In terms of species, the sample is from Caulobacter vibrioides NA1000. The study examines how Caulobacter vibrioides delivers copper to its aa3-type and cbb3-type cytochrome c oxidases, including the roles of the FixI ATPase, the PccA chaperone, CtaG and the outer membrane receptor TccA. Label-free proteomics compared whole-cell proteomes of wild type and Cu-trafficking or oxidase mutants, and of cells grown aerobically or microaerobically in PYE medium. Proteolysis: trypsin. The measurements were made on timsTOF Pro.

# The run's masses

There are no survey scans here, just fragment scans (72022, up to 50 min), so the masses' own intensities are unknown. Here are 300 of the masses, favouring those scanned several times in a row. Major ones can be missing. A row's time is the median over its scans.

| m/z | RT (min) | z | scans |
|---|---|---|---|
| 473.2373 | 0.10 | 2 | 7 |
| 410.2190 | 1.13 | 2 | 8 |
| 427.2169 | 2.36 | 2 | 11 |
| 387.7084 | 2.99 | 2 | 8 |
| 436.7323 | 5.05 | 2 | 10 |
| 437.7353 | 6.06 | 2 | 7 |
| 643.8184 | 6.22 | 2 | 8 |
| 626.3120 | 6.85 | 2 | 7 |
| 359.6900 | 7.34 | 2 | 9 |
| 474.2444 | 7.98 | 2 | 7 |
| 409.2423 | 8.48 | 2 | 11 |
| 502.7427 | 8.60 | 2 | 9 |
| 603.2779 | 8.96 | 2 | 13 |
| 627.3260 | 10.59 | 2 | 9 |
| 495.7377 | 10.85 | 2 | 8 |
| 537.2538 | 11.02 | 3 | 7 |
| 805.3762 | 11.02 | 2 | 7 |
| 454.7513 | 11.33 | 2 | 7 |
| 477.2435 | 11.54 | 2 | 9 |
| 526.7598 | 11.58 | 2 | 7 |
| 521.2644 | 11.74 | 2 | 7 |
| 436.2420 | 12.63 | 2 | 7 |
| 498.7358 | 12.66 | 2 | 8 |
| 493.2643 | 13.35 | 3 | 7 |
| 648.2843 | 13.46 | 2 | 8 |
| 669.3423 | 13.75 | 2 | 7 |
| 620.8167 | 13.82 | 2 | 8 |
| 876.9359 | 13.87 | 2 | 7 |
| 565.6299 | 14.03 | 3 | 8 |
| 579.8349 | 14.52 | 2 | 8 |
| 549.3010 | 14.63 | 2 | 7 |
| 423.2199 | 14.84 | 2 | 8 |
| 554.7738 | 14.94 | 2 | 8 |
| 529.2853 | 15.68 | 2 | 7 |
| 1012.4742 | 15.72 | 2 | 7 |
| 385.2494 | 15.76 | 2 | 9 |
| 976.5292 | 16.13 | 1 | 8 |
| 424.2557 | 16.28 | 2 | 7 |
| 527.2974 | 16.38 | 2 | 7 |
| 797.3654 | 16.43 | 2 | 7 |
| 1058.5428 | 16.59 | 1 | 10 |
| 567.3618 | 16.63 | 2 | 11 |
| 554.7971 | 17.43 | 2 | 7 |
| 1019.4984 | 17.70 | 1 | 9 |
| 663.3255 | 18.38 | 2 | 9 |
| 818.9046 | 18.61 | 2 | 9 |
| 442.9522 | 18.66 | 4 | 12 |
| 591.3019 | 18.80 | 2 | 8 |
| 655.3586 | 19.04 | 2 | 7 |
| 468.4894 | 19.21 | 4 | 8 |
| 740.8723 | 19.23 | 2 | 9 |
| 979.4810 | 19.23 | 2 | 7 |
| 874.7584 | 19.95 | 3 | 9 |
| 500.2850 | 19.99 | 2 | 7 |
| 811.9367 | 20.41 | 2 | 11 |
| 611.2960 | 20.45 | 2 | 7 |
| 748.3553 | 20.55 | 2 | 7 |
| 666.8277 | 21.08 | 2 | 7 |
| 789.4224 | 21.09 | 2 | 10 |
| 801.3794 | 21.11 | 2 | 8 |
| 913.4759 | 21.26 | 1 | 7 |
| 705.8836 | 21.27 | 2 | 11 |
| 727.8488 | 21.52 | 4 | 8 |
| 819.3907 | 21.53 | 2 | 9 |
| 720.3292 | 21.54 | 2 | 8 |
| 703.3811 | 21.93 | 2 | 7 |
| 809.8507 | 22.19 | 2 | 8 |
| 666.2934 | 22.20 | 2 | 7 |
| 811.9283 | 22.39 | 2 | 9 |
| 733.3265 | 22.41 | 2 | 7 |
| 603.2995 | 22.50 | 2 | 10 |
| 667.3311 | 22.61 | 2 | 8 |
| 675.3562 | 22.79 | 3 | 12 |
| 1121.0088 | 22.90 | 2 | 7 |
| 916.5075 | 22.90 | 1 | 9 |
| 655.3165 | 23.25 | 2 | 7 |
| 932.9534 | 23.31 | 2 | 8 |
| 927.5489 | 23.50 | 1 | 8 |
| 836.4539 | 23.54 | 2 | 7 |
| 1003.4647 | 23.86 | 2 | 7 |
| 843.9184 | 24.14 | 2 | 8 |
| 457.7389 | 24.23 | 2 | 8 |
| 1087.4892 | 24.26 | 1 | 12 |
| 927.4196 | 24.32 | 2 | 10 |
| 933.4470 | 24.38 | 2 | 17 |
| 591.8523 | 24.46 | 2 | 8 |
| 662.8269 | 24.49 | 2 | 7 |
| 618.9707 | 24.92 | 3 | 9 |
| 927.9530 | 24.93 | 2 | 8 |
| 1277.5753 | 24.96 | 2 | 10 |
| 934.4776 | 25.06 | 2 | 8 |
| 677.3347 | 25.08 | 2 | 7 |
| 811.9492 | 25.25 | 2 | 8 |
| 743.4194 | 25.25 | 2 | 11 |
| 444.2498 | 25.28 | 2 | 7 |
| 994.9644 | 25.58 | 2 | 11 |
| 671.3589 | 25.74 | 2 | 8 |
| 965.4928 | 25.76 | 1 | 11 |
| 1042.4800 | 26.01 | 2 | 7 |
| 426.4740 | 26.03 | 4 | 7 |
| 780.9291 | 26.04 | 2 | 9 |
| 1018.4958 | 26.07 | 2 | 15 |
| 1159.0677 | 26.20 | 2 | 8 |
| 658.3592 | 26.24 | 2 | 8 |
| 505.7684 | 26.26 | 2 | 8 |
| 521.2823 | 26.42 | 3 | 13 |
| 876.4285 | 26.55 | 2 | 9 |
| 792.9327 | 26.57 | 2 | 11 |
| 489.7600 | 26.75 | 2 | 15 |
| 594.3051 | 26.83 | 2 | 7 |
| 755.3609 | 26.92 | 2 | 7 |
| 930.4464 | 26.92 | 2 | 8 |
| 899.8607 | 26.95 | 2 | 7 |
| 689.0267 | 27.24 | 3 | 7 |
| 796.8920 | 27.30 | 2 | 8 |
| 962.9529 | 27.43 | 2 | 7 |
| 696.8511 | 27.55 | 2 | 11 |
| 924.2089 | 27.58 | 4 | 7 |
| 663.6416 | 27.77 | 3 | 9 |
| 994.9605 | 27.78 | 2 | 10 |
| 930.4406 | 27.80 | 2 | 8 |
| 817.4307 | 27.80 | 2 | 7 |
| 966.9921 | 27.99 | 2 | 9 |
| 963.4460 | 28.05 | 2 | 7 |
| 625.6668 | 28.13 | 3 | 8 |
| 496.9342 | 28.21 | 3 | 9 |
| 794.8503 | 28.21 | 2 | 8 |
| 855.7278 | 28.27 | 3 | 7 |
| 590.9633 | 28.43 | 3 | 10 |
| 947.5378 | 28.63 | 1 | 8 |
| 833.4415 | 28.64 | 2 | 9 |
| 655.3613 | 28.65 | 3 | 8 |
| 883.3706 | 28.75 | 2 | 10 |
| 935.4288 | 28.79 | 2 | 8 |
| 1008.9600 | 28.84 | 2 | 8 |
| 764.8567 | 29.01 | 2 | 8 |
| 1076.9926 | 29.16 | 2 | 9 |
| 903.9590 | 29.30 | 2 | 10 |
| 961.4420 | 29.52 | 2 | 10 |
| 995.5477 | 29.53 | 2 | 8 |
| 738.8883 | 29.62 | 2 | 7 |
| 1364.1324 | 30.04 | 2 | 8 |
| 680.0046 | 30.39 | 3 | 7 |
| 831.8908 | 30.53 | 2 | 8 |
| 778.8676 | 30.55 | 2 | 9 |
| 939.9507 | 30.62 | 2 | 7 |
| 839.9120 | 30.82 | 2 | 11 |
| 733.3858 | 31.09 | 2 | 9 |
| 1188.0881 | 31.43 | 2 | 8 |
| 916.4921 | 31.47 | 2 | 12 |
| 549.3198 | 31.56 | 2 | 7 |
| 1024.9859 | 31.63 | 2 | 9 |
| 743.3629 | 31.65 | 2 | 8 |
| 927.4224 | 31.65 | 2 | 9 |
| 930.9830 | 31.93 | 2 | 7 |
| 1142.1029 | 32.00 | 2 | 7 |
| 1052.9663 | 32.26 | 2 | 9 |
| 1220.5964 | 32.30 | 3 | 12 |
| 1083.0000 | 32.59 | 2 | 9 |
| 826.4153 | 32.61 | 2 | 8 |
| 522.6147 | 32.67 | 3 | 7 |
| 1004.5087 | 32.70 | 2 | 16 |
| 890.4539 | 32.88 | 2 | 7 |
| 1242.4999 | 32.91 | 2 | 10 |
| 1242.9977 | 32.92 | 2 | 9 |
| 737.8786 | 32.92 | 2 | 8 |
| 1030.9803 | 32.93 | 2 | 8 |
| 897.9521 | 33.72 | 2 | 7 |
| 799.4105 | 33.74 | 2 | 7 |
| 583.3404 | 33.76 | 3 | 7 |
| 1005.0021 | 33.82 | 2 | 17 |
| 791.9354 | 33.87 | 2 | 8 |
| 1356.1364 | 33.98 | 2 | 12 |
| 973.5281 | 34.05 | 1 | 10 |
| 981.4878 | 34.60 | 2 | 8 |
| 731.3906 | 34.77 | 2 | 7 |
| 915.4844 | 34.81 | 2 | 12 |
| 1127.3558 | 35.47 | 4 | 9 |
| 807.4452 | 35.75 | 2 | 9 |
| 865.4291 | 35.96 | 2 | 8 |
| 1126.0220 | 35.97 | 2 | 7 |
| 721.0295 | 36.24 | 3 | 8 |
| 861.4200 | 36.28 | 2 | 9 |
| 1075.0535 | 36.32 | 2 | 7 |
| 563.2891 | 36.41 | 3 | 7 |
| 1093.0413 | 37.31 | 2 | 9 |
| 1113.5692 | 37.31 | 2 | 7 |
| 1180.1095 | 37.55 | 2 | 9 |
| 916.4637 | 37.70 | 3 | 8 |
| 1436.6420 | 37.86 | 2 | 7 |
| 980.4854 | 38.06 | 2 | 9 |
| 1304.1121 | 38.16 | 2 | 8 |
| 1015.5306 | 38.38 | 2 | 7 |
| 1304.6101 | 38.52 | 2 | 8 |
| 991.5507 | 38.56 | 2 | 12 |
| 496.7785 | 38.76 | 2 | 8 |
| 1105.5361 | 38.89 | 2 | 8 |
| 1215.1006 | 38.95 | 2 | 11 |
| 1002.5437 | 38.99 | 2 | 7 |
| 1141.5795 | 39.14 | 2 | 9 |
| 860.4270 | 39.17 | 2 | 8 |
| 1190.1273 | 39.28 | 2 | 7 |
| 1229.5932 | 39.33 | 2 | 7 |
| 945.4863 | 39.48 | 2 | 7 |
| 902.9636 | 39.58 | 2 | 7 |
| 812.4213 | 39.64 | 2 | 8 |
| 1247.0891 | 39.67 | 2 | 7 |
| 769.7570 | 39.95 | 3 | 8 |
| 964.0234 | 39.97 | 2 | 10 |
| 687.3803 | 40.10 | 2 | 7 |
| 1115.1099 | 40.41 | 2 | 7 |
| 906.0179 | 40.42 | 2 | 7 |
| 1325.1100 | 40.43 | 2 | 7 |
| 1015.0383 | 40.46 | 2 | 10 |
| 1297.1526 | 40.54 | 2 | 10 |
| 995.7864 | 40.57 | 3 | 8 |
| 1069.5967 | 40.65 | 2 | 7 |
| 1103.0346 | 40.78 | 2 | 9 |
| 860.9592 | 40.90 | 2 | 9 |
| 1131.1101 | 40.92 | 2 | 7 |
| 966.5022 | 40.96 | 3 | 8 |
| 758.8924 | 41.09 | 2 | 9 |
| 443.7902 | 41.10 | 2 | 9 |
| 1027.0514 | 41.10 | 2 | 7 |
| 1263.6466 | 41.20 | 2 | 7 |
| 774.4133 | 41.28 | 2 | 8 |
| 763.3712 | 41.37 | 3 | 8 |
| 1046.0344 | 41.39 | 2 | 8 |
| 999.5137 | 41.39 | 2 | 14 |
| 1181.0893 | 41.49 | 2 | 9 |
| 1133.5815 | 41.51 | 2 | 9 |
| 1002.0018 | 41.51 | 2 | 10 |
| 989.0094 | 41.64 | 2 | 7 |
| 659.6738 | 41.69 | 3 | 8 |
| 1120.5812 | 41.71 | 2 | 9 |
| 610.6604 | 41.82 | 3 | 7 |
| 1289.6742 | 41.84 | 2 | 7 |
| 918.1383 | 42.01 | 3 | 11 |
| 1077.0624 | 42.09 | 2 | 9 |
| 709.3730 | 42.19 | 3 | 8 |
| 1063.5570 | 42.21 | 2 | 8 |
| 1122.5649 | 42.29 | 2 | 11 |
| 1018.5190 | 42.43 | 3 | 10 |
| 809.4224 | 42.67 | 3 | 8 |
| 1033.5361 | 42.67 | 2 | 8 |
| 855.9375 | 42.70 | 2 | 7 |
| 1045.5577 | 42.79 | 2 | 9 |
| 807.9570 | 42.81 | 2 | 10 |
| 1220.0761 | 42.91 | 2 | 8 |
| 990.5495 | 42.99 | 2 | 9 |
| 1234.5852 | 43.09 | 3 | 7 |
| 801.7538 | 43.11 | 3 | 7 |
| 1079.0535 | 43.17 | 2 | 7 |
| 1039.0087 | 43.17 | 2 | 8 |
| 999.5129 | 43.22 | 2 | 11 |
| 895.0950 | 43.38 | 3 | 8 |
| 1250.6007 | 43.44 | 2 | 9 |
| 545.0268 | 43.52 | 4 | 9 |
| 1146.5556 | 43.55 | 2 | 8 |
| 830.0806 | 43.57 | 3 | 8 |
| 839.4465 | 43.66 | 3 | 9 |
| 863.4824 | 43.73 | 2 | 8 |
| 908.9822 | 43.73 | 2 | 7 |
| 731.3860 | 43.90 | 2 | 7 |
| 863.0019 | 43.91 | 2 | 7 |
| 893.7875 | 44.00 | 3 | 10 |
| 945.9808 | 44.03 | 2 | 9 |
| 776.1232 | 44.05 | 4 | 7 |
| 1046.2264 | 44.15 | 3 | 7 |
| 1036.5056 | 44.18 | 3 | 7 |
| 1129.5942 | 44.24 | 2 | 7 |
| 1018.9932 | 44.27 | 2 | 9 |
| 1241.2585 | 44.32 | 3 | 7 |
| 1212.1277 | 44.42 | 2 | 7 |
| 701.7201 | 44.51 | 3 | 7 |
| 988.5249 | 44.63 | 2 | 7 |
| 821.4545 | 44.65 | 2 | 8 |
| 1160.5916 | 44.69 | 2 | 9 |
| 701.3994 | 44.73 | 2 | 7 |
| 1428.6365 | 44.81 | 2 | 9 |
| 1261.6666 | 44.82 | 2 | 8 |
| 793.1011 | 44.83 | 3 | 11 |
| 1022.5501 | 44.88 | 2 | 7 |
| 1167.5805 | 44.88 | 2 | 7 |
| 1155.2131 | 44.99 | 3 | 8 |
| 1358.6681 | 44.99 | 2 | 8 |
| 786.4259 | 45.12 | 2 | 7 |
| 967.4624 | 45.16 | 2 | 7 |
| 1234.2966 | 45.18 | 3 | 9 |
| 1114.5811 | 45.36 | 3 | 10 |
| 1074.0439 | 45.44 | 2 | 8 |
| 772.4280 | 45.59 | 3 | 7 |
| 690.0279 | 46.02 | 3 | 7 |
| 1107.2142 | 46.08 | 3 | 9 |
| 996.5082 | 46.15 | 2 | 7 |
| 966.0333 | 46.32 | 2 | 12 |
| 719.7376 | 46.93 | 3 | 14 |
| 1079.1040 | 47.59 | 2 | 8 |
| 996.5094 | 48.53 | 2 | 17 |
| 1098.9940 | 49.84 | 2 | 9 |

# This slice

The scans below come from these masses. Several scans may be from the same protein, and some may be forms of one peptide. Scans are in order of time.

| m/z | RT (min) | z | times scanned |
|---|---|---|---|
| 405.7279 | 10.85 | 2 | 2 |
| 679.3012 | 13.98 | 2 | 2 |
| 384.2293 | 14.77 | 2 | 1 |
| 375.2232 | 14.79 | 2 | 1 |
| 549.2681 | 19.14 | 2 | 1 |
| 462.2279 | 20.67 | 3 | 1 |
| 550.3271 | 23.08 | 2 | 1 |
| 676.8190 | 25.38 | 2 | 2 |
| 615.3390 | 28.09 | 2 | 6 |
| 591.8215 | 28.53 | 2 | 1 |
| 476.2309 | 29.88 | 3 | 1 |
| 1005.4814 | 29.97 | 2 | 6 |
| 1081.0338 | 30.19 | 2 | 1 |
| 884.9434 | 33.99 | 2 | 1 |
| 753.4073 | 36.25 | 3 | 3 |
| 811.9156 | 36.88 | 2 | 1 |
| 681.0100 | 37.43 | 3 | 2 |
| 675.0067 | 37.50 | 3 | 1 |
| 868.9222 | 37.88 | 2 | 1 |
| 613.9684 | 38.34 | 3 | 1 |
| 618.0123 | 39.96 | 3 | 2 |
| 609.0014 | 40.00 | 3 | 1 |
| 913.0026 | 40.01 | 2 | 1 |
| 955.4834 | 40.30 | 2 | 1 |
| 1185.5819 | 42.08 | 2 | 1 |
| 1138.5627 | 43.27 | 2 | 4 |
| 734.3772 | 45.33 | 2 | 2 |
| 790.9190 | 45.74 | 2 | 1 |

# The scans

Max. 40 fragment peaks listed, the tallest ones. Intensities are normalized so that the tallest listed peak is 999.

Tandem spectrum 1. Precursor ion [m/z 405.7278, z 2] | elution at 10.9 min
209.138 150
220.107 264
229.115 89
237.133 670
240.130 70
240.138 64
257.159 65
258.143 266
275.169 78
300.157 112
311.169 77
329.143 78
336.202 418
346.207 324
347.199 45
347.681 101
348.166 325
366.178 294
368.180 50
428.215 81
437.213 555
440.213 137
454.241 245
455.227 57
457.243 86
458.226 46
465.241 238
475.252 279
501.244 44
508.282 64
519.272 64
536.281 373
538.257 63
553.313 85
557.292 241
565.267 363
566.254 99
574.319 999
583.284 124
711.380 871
Ranked matches:
1) VHVEAQK, probability 99%
Labelled peaks: 574.319 = y5, 711.380 = y6, 237.133 = b2, 437.213 = int. HVEA, 336.202 = b3, 536.281 = b5, 348.166 = int. HVE-H2O, 346.207 = y3, 366.178 = int. HVE, 475.252 = y4, 258.143 = y2-NH3, 557.292 = y5-NH3, 465.241 = b4, 209.138 = a2, 347.681 = y6-NH3^2, 229.115 = int. VE, 457.243 = y4-H2O, 428.215 = int. VEAQ, 275.169 = y2, 329.143 = int. EAQ, 257.159 = y2-H2O, 508.282 = a5, 458.226 = y4-NH3

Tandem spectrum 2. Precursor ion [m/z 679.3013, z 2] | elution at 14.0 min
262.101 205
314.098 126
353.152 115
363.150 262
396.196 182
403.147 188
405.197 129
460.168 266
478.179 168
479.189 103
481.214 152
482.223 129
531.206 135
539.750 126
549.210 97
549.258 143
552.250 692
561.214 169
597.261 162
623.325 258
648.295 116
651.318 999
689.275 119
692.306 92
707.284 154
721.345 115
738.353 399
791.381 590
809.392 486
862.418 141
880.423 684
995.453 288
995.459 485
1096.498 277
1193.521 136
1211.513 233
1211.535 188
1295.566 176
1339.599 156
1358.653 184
Ranked matches:
1) GAHSQAVSAADTDQ, probability 99%
Labelled peaks: 651.318 = b7, 552.250 = b6, 880.423 = b10, 791.381 = b9-H2O, 809.392 = b9, 738.353 = b8, 995.453 = b11, 1096.498 = b12, 460.168 = y4-H2O, 363.150 = y3, 623.325 = a7, 262.101 = y2, 403.147 = int. ADTD, 1211.535 = b13, 396.196 = b9-H2O^2, 478.179 = y4, 597.261 = b13-H2O^2, 707.284 = y7, 481.214 = b5, 862.418 = b10-H2O, 1193.521 = b13-H2O, 531.206 = y5-H2O, 405.197 = b9^2, 539.750 = b12-H2O^2, 689.275 = y7-H2O, 353.152 = b4, 549.210 = y5

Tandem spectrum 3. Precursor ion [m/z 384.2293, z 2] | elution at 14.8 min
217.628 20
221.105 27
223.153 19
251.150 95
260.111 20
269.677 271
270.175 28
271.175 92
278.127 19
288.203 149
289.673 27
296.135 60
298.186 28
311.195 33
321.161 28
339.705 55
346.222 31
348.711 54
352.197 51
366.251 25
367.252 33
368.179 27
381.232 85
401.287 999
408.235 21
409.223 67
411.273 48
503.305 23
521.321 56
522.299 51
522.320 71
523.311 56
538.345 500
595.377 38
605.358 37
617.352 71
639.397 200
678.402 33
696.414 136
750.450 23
Ranked matches:
1) AGTHLIR, probability 99%
Labelled peaks: 401.287 = y3, 538.345 = y4, 269.677 = y4^2, 639.397 = y5, 288.203 = y2, 696.414 = y6, 251.150 = int. HL, 271.175 = y2-NH3, 296.135 = int. GTH, 521.321 = y4-NH3, 339.705 = y6-H2O^2, 348.711 = y6^2, 352.197 = int. THL, 311.195 = y5-H2O^2, 678.402 = y6-H2O, 223.153 = int. HL-CO, 278.127 = int. GTH-H2O

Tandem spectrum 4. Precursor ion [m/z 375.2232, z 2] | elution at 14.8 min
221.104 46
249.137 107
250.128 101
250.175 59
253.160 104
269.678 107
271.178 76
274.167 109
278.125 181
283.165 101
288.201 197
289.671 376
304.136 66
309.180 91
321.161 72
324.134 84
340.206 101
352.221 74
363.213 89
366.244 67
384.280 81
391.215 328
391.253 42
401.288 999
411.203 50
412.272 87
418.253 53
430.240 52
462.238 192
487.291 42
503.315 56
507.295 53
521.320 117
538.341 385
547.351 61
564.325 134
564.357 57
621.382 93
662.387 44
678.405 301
Against scan 3, this peptide measures about 18.01 Da lighter. Shared peaks include scan 3's y2, y3, y4 and y4^2. Shifted by that mass: that scan's y5 to 621.382, y6 to 678.405.
Ranked matches:
1) AGT(-h2o)HLIR, probability 90%
Labelled peaks: 401.288 = y3, 538.341 = y4, 678.405 = y6, 288.201 = y2, 462.238 = b5, 278.125 = int. GT(-h2o)H, 521.320 = y4-NH3, 269.678 = y4^2, 621.382 = y5, 271.178 = y2-NH3, 221.104 = int. T(-h2o)H

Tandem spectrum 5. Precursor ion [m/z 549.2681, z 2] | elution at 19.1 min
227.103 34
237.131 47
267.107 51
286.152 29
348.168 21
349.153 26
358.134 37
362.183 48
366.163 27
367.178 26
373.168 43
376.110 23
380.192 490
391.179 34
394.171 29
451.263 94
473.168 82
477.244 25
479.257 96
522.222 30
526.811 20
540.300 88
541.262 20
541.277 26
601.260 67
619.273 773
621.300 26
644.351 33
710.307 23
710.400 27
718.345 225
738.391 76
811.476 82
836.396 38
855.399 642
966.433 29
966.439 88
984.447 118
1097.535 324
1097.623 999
Ranked matches:
1) IEHVPMEDK, probability 99%
Labelled peaks: 619.273 = y5, 855.399 = y7, 380.192 = b3, 1097.535 = p, 718.345 = y6, 984.447 = y8, 479.257 = b4, 451.263 = a4, 473.168 = int. PMED, 601.260 = y5-H2O, 267.107 = int. EH, 362.183 = b3-H2O, 373.168 = y3-H2O, 836.396 = b7, 391.179 = y3, 522.222 = y4, 966.433 = y8-H2O

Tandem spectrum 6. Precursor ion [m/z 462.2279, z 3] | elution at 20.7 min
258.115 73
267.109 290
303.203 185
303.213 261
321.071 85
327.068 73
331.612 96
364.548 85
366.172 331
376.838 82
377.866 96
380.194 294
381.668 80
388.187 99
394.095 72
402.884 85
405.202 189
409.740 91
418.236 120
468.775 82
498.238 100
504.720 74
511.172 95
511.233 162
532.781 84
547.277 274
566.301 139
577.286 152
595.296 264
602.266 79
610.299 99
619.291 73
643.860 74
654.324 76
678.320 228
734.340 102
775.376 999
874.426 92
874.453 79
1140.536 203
Ranked matches:
1) MIEHVPMEDKR, probability 99%
Labelled peaks: 775.376 = y6, 380.194 = int. IEH, 267.109 = int. EH, 547.277 = y4, 303.213 = y2, 678.320 = y5, 1140.536 = y9, 511.233 = b4, 418.236 = y3, 388.187 = y6^2, 610.299 = b5, 874.453 = y7

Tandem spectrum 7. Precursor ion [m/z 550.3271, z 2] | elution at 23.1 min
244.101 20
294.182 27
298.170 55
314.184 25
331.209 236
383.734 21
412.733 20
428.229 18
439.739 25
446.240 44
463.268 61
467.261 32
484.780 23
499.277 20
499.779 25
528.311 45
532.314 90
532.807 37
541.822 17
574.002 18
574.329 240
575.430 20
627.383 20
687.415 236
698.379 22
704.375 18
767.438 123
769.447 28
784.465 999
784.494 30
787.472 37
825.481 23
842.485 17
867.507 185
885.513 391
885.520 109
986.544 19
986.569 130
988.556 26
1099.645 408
Ranked matches:
1) LTTPLKDGVR, probability 99%
Labelled peaks: 784.465 = y7, 1099.645 = p, 885.513 = y8, 574.329 = y5, 331.209 = y3, 687.415 = y6, 867.507 = y8-H2O, 986.569 = y9, 767.438 = y7-NH3, 463.268 = b9^2, 446.240 = y4, 769.447 = b7, 314.184 = y3-NH3, 484.780 = y9-H2O^2, 383.734 = y7-H2O^2, 428.229 = y4-H2O, 541.822 = p-NH3^2

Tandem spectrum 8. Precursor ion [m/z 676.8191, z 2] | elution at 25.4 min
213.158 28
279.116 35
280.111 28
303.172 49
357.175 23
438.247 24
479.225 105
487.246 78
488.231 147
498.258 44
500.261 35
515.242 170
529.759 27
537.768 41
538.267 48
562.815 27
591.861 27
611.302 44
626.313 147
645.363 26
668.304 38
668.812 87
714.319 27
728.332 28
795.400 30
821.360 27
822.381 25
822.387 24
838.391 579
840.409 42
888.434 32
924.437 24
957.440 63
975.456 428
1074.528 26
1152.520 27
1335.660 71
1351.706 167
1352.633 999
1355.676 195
Ranked matches:
1) MFVHPDQHWR, probability 99%
Labelled peaks: 1352.633 = p, 838.391 = y6, 975.456 = y7, 515.242 = b4, 488.231 = y7^2, 626.313 = y4, 479.225 = y7-H2O^2, 487.246 = a4, 957.440 = y7-H2O, 538.267 = y8^2+i, 611.302 = y9^2, 498.258 = y3, 537.768 = y8^2, 668.304 = p-NH3^2, 279.116 = b2, 821.360 = y6-NH3, 1074.528 = y8

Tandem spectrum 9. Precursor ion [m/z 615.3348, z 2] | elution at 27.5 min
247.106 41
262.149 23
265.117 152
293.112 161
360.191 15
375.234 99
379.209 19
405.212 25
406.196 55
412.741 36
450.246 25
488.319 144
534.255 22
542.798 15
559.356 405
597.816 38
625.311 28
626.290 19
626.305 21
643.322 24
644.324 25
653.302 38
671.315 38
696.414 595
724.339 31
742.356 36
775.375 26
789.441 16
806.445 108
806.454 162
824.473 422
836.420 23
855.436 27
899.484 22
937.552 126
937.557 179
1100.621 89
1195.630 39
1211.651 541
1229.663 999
Ranked matches:
1) EYIQHALLSR, probability 99%
Labelled peaks: 1229.663 = p, 696.414 = y6, 824.473 = y7, 559.356 = y5, 937.557 = y8, 293.112 = b2, 265.117 = a2, 488.319 = y4, 375.234 = y3, 1100.621 = y9, 406.196 = b3, 653.302 = b5-H2O, 671.315 = b5, 412.741 = y7^2, 742.356 = b6, 724.339 = b6-H2O, 855.436 = b7, 405.212 = int. YIQ, 450.246 = int. IQHA, 643.322 = a5, 262.149 = y2, 534.255 = b4, 379.209 = int. IQH

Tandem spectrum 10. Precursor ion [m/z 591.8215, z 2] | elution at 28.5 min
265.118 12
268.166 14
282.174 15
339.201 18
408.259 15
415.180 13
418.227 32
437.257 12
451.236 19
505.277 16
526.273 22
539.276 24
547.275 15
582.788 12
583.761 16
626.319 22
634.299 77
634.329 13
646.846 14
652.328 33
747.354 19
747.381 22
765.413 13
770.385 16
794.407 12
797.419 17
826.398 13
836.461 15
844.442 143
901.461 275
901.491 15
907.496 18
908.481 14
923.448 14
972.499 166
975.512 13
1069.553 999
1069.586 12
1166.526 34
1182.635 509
Ranked matches:
1) IPAGPLSEAAEK, probability 99%
Labelled peaks: 1069.553 = y11, 1182.635 = p, 901.461 = y9, 972.499 = y10, 844.442 = y8, 634.299 = y6, 418.227 = y4, 747.381 = y7, 526.273 = y11-H2O^2, 451.236 = y9^2, 339.201 = b4, 907.496 = b10, 547.275 = y5, 836.461 = b9, 268.166 = int. GPL, 765.413 = b8

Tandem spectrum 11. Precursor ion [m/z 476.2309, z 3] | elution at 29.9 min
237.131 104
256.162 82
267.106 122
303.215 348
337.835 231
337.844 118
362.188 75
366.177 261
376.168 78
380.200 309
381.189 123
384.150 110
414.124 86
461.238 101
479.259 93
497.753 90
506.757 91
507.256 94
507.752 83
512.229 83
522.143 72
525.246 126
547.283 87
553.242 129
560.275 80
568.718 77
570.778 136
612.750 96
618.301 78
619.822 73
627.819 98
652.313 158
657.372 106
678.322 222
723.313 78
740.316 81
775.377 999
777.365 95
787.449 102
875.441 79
Relative to scan 6, this peptide measures about 42.01 Da heavier. Recurring here: scan 6's y2, y4, y5 and y6. Shifted by that mass: that scan's b4 to 553.242, b5 to 652.313.
Ranked matches:
1) (ac)-MIEHVPMEDKR, probability 99%
Labelled peaks: 775.377 = y6, 303.215 = y2, 366.177 = b6-H2O^2, 678.322 = y5, 652.313 = b5, 570.778 = y9^2, 553.242 = b4, 525.246 = a4, 479.259 = int. IEHV, 547.283 = y4

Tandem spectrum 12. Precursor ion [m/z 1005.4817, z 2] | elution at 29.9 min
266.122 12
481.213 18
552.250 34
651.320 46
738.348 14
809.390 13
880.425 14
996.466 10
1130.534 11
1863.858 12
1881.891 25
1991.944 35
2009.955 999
Relative to scan 2, the neutral mass is about 652.36 Da heavier. Shared peaks include that scan's b5, b6, b7, b8, b9 and b10. Moved by the same mass: that scan's b13 to 1863.858 (b18 here), y4 to 1130.534 (y9 here).
Ranked matches:
1) GAHSQAVSAADTDQFYLTK, probability 99%
Labelled peaks: 2009.955 = p, 651.320 = b7, 552.250 = b6, 1881.891 = y17, 481.213 = b5, 738.348 = b8, 880.425 = b10, 809.390 = b9, 1863.858 = b18, 266.122 = b3, 1130.534 = y9, 996.466 = p-H2O^2

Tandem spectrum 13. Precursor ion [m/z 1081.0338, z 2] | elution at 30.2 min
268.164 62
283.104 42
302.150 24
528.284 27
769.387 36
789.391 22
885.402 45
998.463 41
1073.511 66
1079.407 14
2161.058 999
Ranked matches:
1) FPGIAAPHKEDIC(cam)YATTNR, probability 60%
2) another sequence or form, probability 40%
Labelled peaks: 2161.058 = p, 885.402 = y7, 998.463 = y8, 302.150 = b3

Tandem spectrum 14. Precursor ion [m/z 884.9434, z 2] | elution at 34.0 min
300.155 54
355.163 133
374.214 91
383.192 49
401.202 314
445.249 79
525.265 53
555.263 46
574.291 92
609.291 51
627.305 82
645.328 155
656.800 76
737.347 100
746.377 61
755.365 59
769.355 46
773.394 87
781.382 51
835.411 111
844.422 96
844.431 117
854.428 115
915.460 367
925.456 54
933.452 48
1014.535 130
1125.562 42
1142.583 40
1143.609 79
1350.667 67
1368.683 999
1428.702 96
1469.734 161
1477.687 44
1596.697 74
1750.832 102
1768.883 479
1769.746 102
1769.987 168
Ranked matches:
1) ADLTPEQVAAQAEAAQR, probability 99%
Labelled peaks: 1368.683 = y13, 1768.883 = p, 915.460 = y9, 401.202 = b4, 1469.734 = y14, 645.328 = y6, 355.163 = int. PEQ, 1014.535 = y10, 844.431 = y8, 854.428 = b8, 737.347 = b7-H2O, 574.291 = y5, 374.214 = y3, 773.394 = y7, 627.305 = b6, 445.249 = y4, 1350.667 = y13-H2O, 755.365 = b7, 300.155 = b3, 925.456 = b9, 525.265 = int. PEQVA, 609.291 = b6-H2O, 383.192 = b4-H2O, 1125.562 = y11-NH3, 1142.583 = y11

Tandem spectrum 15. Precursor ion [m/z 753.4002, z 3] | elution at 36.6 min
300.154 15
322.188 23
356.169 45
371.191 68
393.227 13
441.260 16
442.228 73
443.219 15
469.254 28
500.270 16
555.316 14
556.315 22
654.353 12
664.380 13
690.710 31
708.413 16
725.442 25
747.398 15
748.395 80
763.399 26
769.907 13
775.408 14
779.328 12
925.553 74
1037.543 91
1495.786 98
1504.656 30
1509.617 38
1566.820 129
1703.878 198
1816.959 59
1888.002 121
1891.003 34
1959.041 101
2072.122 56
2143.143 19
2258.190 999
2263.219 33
Ranked matches:
1) DALAALHAPASEADLSPLSRPR, probability 99%
Labelled peaks: 2258.190 = p, 1703.878 = y16, 1566.820 = y15, 1888.002 = y18, 1959.041 = y19, 1495.786 = y14, 748.395 = y14^2, 925.553 = y8, 442.228 = b5, 371.191 = b4, 1816.959 = y17, 2072.122 = y20, 763.399 = b8, 725.442 = y6, 322.188 = int. ALH, 556.315 = y10^2, 2143.143 = y21, 708.413 = y6-NH3, 747.398 = p-H2O^3, 300.154 = b3, 775.408 = y15-NH3^2, 555.316 = b6

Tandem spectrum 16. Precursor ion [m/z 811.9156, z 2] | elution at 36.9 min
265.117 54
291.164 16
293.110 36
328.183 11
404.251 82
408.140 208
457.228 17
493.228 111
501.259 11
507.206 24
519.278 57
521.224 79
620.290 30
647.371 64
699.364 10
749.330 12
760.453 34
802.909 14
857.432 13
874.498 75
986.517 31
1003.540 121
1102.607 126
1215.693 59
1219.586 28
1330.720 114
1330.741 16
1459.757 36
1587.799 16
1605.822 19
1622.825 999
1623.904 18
Ranked matches:
1) YEDIVENLKDLGSK, probability 99%
Labelled peaks: 1622.825 = p, 408.140 = b3, 1102.607 = y10, 1003.540 = y9, 1330.720 = y12, 493.228 = a4, 404.251 = y4, 521.224 = b4, 874.498 = y8, 647.371 = y6, 1215.693 = y11, 519.278 = y5, 265.117 = a2, 293.110 = b2, 1459.757 = y13, 760.453 = y7, 986.517 = y9-NH3, 620.290 = b5, 1219.586 = b10, 457.228 = int. EDIV, 291.164 = y3, 802.909 = p-H2O^2, 749.330 = b6, 328.183 = int. DIV

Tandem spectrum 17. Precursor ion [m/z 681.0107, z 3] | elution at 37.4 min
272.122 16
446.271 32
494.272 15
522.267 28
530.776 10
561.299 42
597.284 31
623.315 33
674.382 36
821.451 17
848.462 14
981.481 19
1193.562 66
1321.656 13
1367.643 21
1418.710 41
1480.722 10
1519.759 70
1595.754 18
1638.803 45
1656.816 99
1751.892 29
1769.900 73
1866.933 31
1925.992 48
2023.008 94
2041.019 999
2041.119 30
Ranked matches:
1) DGVLHTPKPDC(cam)FLDGITR, probability 99%
Labelled peaks: 2041.019 = p, 1656.816 = y14, 1769.900 = y15, 1519.759 = y13, 1193.562 = y10, 1925.992 = y17, 1638.803 = y14-H2O, 561.299 = y5, 1418.710 = y12, 674.382 = y6, 623.315 = b6, 446.271 = y4, 597.284 = y10^2, 1751.892 = y15-H2O, 522.267 = b5, 1367.643 = b12, 981.481 = y8, 1595.754 = b14, 821.451 = y7, 272.122 = b3, 494.272 = a5, 848.462 = b8, 1321.656 = y11, 1480.722 = b13, 530.776 = b10^2

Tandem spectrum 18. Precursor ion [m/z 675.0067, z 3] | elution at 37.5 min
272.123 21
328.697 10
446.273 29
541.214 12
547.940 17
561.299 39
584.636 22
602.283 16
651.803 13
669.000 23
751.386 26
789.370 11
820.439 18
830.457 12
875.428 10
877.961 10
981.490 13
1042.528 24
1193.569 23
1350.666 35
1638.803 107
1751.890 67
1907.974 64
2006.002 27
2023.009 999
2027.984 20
Ranked matches:
1) DGVLHT(-h2o)PKPDC(cam)FLDGITR, probability 40%
2) another sequence or form, probability 60%
Labelled peaks: 2023.009 = p, 1638.803 = y14, 1751.890 = y15, 1907.974 = y17, 561.299 = y5, 446.273 = y4, 751.386 = y13^2, 1042.528 = b10, 1193.569 = y10, 669.000 = p-H2O^3, 584.636 = y15^3, 272.123 = b3, 981.490 = y8, 830.457 = b8, 789.370 = b14^2

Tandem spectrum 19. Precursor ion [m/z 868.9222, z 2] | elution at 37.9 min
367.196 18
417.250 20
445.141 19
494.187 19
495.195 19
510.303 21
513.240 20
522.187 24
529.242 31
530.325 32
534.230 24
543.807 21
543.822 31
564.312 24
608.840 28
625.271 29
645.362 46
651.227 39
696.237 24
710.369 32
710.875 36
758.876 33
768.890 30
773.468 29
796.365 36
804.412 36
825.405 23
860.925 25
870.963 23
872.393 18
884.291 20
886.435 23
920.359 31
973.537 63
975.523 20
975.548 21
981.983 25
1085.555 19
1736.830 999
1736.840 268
Ranked matches:
1) SDDGFEIAEKDLELR, probability 90%
Labelled peaks: 1736.840 = p, 973.537 = y8, 645.362 = y5, 651.227 = b6, 710.875 = y12^2+i, 758.876 = y13-H2O^2, 530.325 = y4, 710.369 = y12^2, 522.187 = b5, 825.405 = y14^2, 543.807 = y9^2, 417.250 = y3, 494.187 = a5

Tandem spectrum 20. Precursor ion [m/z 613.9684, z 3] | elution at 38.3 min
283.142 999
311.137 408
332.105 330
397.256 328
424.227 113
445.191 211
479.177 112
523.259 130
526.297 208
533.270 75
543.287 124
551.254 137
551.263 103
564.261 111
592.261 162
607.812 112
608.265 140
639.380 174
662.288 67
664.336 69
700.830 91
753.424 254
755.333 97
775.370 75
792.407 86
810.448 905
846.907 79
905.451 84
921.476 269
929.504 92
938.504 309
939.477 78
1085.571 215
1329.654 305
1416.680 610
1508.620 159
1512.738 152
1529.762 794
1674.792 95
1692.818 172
Ranked matches:
1) FYLSDEFQGNLEHIK, probability 99%
Labelled peaks: 283.142 = a2, 810.448 = y7, 1529.762 = y13, 1416.680 = y12, 311.137 = b2, 397.256 = y3, 938.504 = y8, 1329.654 = y11, 921.476 = y8-NH3, 753.424 = y6, 1085.571 = y9, 445.191 = int. LSDE, 526.297 = y4, 639.380 = y5, 1692.818 = y14, 1512.738 = y13-NH3, 608.265 = b5-H2O, 543.287 = y9^2, 424.227 = b3, 479.177 = int. SDEF, 607.812 = y10^2, 755.333 = b6, 1674.792 = y14-H2O, 846.907 = y14^2

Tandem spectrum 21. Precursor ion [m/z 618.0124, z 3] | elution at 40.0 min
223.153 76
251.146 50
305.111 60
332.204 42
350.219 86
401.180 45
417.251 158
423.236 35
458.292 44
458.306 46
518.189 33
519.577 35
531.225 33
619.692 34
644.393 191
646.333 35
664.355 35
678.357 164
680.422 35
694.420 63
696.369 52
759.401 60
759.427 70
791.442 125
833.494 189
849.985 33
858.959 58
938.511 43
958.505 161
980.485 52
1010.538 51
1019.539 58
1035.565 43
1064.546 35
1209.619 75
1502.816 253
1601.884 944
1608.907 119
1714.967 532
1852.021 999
Ranked matches:
1) HIVLVRDPYDWVLAR, probability 99%
Labelled peaks: 1852.021 = p, 1601.884 = y13, 1714.967 = y14, 1502.816 = y12, 644.393 = y5, 833.494 = b7, 417.251 = b7^2, 350.219 = b3, 223.153 = a2, 759.427 = y6, 1019.539 = y8, 251.146 = b2, 458.306 = y4, 401.180 = int. DWV, 332.204 = b3-H2O

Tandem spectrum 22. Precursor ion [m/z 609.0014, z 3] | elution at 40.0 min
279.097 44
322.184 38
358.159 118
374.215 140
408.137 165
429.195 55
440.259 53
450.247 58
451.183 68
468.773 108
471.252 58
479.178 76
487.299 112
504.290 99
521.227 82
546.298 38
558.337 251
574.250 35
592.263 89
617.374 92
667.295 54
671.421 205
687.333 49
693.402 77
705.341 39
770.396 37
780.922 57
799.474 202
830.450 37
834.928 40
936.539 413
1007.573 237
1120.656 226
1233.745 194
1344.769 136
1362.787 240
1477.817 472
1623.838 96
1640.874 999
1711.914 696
Ranked matches:
1) LAYDELLAHQLALAQR, probability 99%
Labelled peaks: 1640.874 = y14, 1711.914 = y15, 1477.817 = y13, 936.539 = y8, 558.337 = y5, 1362.787 = y12, 1007.573 = y9, 1120.656 = y10, 671.421 = y6, 799.474 = y7, 1233.745 = y11, 374.215 = y3, 1344.769 = y12-H2O, 358.159 = int. DEL, 487.299 = y4, 468.773 = y8^2, 504.290 = y9^2, 1623.838 = y14-NH3, 617.374 = y11^2, 592.263 = b5, 521.227 = int. YDEL, 479.178 = int. AYDE, 450.247 = int. LAHQ, 687.333 = b6-H2O, 279.097 = int. YD, 705.341 = b6, 574.250 = b5-H2O

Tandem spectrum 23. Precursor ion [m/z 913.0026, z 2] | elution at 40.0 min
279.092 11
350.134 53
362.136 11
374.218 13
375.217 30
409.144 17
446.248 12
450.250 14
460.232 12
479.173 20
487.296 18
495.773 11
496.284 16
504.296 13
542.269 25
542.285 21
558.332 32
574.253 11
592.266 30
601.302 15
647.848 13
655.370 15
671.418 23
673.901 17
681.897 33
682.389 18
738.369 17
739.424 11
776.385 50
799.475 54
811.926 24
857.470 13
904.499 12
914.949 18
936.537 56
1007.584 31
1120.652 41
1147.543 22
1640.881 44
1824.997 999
Same neutral mass as scan 22, in a different charge state and at about the same time. Shared peaks include that scan's y5, y6, y7, y8, y9, y9^2, y10 and y14.
Ranked matches:
1) LAYDELLAHQLALAQR, probability 99%
Labelled peaks: 1824.997 = p, 936.537 = y8, 799.475 = y7, 350.134 = int. AYD, 1640.881 = y14, 1120.652 = y10, 681.897 = y12^2, 558.332 = y5, 1007.584 = y9, 592.266 = b5, 811.926 = y14-H2O^2, 671.418 = y6, 487.296 = y4, 504.296 = y9^2, 374.218 = y3, 904.499 = p-NH3^2, 495.773 = y9-NH3^2, 739.424 = y13^2, 574.253 = b5-H2O

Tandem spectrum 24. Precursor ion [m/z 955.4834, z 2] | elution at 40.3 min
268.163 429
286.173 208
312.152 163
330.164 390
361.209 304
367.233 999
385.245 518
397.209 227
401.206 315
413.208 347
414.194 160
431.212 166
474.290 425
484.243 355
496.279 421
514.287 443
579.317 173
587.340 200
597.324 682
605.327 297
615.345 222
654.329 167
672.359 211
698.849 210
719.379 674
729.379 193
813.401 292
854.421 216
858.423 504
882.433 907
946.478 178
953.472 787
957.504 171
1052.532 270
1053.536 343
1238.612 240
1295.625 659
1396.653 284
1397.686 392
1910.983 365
Ranked matches:
1) AITVETGGEVAYNMLDVK, probability 99%
Labelled peaks: 367.233 = b4-H2O, 882.433 = y7, 953.472 = y8, 597.324 = b6-H2O, 719.379 = y6, 1295.625 = y12, 385.245 = b4, 858.423 = b9, 514.287 = b5, 268.163 = b3-H2O, 474.290 = y4, 496.279 = b5-H2O, 330.164 = int. TVE, 1053.536 = y9+i, 361.209 = y3, 605.327 = y5, 1396.653 = y13, 1052.532 = y9, 1238.612 = y11, 615.345 = b6, 854.421 = y16-H2O^2, 672.359 = b7, 698.849 = y13^2, 286.173 = b3, 587.340 = a6, 729.379 = b8, 946.478 = p-H2O^2, 957.504 = b10, 431.212 = int. TVET

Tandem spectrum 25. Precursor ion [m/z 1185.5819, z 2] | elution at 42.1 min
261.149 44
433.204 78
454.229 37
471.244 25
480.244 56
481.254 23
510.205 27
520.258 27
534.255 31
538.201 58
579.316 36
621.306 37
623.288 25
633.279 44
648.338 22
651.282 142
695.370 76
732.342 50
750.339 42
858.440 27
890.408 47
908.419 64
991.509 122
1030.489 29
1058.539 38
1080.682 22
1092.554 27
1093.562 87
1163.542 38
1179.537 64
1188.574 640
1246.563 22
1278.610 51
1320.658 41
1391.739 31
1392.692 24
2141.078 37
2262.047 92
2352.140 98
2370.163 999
Ranked matches:
1) TEC(cam)FIVGTAAEVTPVSEVGEFK, probability 90%
Labelled peaks: 2370.163 = p, 651.282 = b5, 991.509 = y9, 1179.537 = b11, 908.419 = b8, 538.201 = b4, 480.244 = y4, 1278.610 = b12, 732.342 = b6-H2O, 890.408 = b8-H2O, 633.279 = b5-H2O, 750.339 = b6, 1320.658 = y12, 579.316 = y5, 520.258 = int. C(cam)FIV, 510.205 = a4, 1092.554 = y10, 623.288 = a5

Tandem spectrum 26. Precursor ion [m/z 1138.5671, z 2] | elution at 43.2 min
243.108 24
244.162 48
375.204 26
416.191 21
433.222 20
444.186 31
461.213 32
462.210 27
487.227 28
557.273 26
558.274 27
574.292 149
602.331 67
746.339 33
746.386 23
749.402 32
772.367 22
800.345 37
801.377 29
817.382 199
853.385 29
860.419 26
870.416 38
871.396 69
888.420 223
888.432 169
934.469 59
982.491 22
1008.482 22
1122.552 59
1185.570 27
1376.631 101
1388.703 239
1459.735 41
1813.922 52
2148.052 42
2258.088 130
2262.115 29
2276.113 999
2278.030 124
Ranked matches: no confident match
Several fragments fit a peptide of similar m/z: GANAFLNGAAPGGSGVGGAFNLMPK [z=2] - 243.108 = b3, 375.204 = y3, 461.213 = b5, 602.331 = y5, 749.402 = y6, 1185.570 = b14, 1388.703 = y15, 1459.735 = y16

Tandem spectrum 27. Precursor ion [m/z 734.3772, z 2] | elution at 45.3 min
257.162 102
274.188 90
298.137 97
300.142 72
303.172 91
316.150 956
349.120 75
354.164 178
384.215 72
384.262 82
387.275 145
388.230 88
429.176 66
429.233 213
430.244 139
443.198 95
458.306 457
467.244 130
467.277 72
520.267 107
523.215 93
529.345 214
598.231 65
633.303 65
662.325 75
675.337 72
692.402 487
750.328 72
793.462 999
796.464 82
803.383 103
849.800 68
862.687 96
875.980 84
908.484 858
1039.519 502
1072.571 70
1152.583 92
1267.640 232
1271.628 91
Ranked matches:
1) SLDLMDTYAALVR, probability 99%
Labelled peaks: 793.462 = y7, 316.150 = b3, 908.484 = y8, 1039.519 = y9, 692.402 = y6, 458.306 = y4, 1267.640 = y11, 529.345 = y5, 429.233 = b4, 387.275 = y3, 520.267 = y9^2, 257.162 = y2-NH3, 298.137 = b3-H2O, 274.188 = y2, 388.230 = y7-H2O^2

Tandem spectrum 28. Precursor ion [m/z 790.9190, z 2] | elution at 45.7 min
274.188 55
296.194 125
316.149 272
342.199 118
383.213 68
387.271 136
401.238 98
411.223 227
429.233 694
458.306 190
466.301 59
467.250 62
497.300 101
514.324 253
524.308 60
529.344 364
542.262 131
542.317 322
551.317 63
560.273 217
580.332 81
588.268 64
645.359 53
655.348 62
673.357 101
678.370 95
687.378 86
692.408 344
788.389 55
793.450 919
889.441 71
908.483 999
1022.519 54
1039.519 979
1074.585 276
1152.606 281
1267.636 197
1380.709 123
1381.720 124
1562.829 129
Against scan 27, this peptide measures about 113.08 Da heavier. Recurring here: scan 27's y3, y4, y5, y6, y7, y8, y9 and y11. Shifted by that mass: scan 27's b3 to 429.233 (b4 here), b4 to 542.317 (b5 here).
Ranked matches:
1) LSLDLMDTYAALVR, probability 99%
Labelled peaks: 908.483 = y8, 1039.519 = y9, 793.450 = y7, 429.233 = b4, 529.344 = y5, 692.408 = y6, 542.317 = b5, 1152.606 = y10, 316.149 = int. SLD, 514.324 = a5, 411.223 = b4-H2O, 1267.636 = y11, 458.306 = y4, 387.271 = y3, 296.194 = b3-H2O, 1381.720 = y12+i, 1380.709 = y12, 342.199 = int. LDL, 673.357 = b6, 401.238 = a4, 889.441 = b8, 655.348 = b6-H2O, 524.308 = b5-H2O, 274.188 = y2, 788.389 = b7, 645.359 = a6

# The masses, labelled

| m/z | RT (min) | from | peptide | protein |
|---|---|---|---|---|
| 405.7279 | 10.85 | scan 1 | VHVEAQK | ispH |
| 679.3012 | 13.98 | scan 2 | GAHSQAVSAADTDQ | qoxC |
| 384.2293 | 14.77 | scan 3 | AGTHLIR | Sulfotransferase family protein (A0A0H3C5R1) |
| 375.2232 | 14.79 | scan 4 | AGT(-h2o)HLIR | Sulfotransferase family protein (A0A0H3C5R1) |
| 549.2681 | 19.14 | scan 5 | IEHVPMEDK | nepR |
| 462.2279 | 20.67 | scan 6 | MIEHVPMEDKR | nepR |
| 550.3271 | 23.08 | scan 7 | LTTPLKDGVR | DUF2490 domain-containing protein (A0A0H3C723) |
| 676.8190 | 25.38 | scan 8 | MFVHPDQHWR | Sulfotransferase family protein (A0A0H3C5R1) |
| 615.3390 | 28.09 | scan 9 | EYIQHALLSR | Sulfotransferase family protein (A0A0H3C5R1) |
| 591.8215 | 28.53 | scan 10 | IPAGPLSEAAEK | recG |
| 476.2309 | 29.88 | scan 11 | (ac)-MIEHVPMEDKR | nepR |
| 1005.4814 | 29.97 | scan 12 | GAHSQAVSAADTDQFYLTK | qoxC |
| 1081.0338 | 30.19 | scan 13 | FPGIAAPHKEDIC(cam)YATTNR (uncertain) | ispH, if the peptide is right |
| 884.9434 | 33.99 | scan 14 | ADLTPEQVAAQAEAAQR | TonB-dependent receptor protein (A0A0H3C698) |
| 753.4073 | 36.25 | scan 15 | DALAALHAPASEADLSPLSRPR | recG |
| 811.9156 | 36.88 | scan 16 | YEDIVENLKDLGSK | Sulfotransferase family protein (A0A0H3C5R1) |
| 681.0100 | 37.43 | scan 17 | DGVLHTPKPDC(cam)FLDGITR | ilvE |
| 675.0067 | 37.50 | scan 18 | DGVLHT(-h2o)PKPDC(cam)FLDGITR (only a guess) | ilvE, if the peptide is right |
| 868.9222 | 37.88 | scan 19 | SDDGFEIAEKDLELR | recG |
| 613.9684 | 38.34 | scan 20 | FYLSDEFQGNLEHIK | Sulfotransferase family protein (A0A0H3C5R1) |
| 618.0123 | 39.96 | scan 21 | HIVLVRDPYDWVLAR | Sulfotransferase family protein (A0A0H3C5R1) |
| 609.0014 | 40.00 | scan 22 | LAYDELLAHQLALAQR | recG |
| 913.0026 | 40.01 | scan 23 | LAYDELLAHQLALAQR | recG |
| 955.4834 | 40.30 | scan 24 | AITVETGGEVAYNMLDVK | TonB-dependent receptor protein (A0A0H3C698) |
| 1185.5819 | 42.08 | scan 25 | TEC(cam)FIVGTAAEVTPVSEVGEFK | ilvE |
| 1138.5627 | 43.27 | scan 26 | unlabelled | - |
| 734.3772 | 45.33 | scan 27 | SLDLMDTYAALVR | ilvE |
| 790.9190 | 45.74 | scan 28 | LSLDLMDTYAALVR | ilvE |

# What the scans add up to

- Scans 2 and 12: 2 peptides of Cytochrome bo(3) ubiquinol oxidase subunit 3 (qoxC, A0A0H3C8B9). These scans cover residues 2-20 of its 208 residues.
- Scans 3, 4, 8, 9, 16, 20 and 21: 6 peptides of Sulfotransferase family protein (CCNA_01156, A0A0H3C5R1). These scans cover residues 36-42, 47-56, 58-67, 99-113, 116-130 and 175-188 of its 261 residues.
- Scans 5, 6 and 11: 2 peptides of Anti-sigma factor NepR (nepR, A0A0H3CFC9). These scans cover residues 1-11 of its 61 residues.
- Scans 10, 15, 19, 22 and 23: 4 peptides of ATP-dependent DNA helicase recG (recG, A0A0H3C9J8). These scans cover residues 199-220, 223-238, 250-261 and 612-626 of its 698 residues.
- Scans 14 and 24: 2 peptides of TonB-dependent receptor protein (CCNA_00224, A0A0H3C698). These scans cover residues 23-39 and 338-355 of its 681 residues.
- Scans 17, 25, 27 and 28: 4 peptides of Branched-chain-amino-acid aminotransferase (ilvE, A0A0H3CB77). These scans cover residues 204-221, 249-270 and 276-289 of its 296 residues. Scan 18 may belong here too.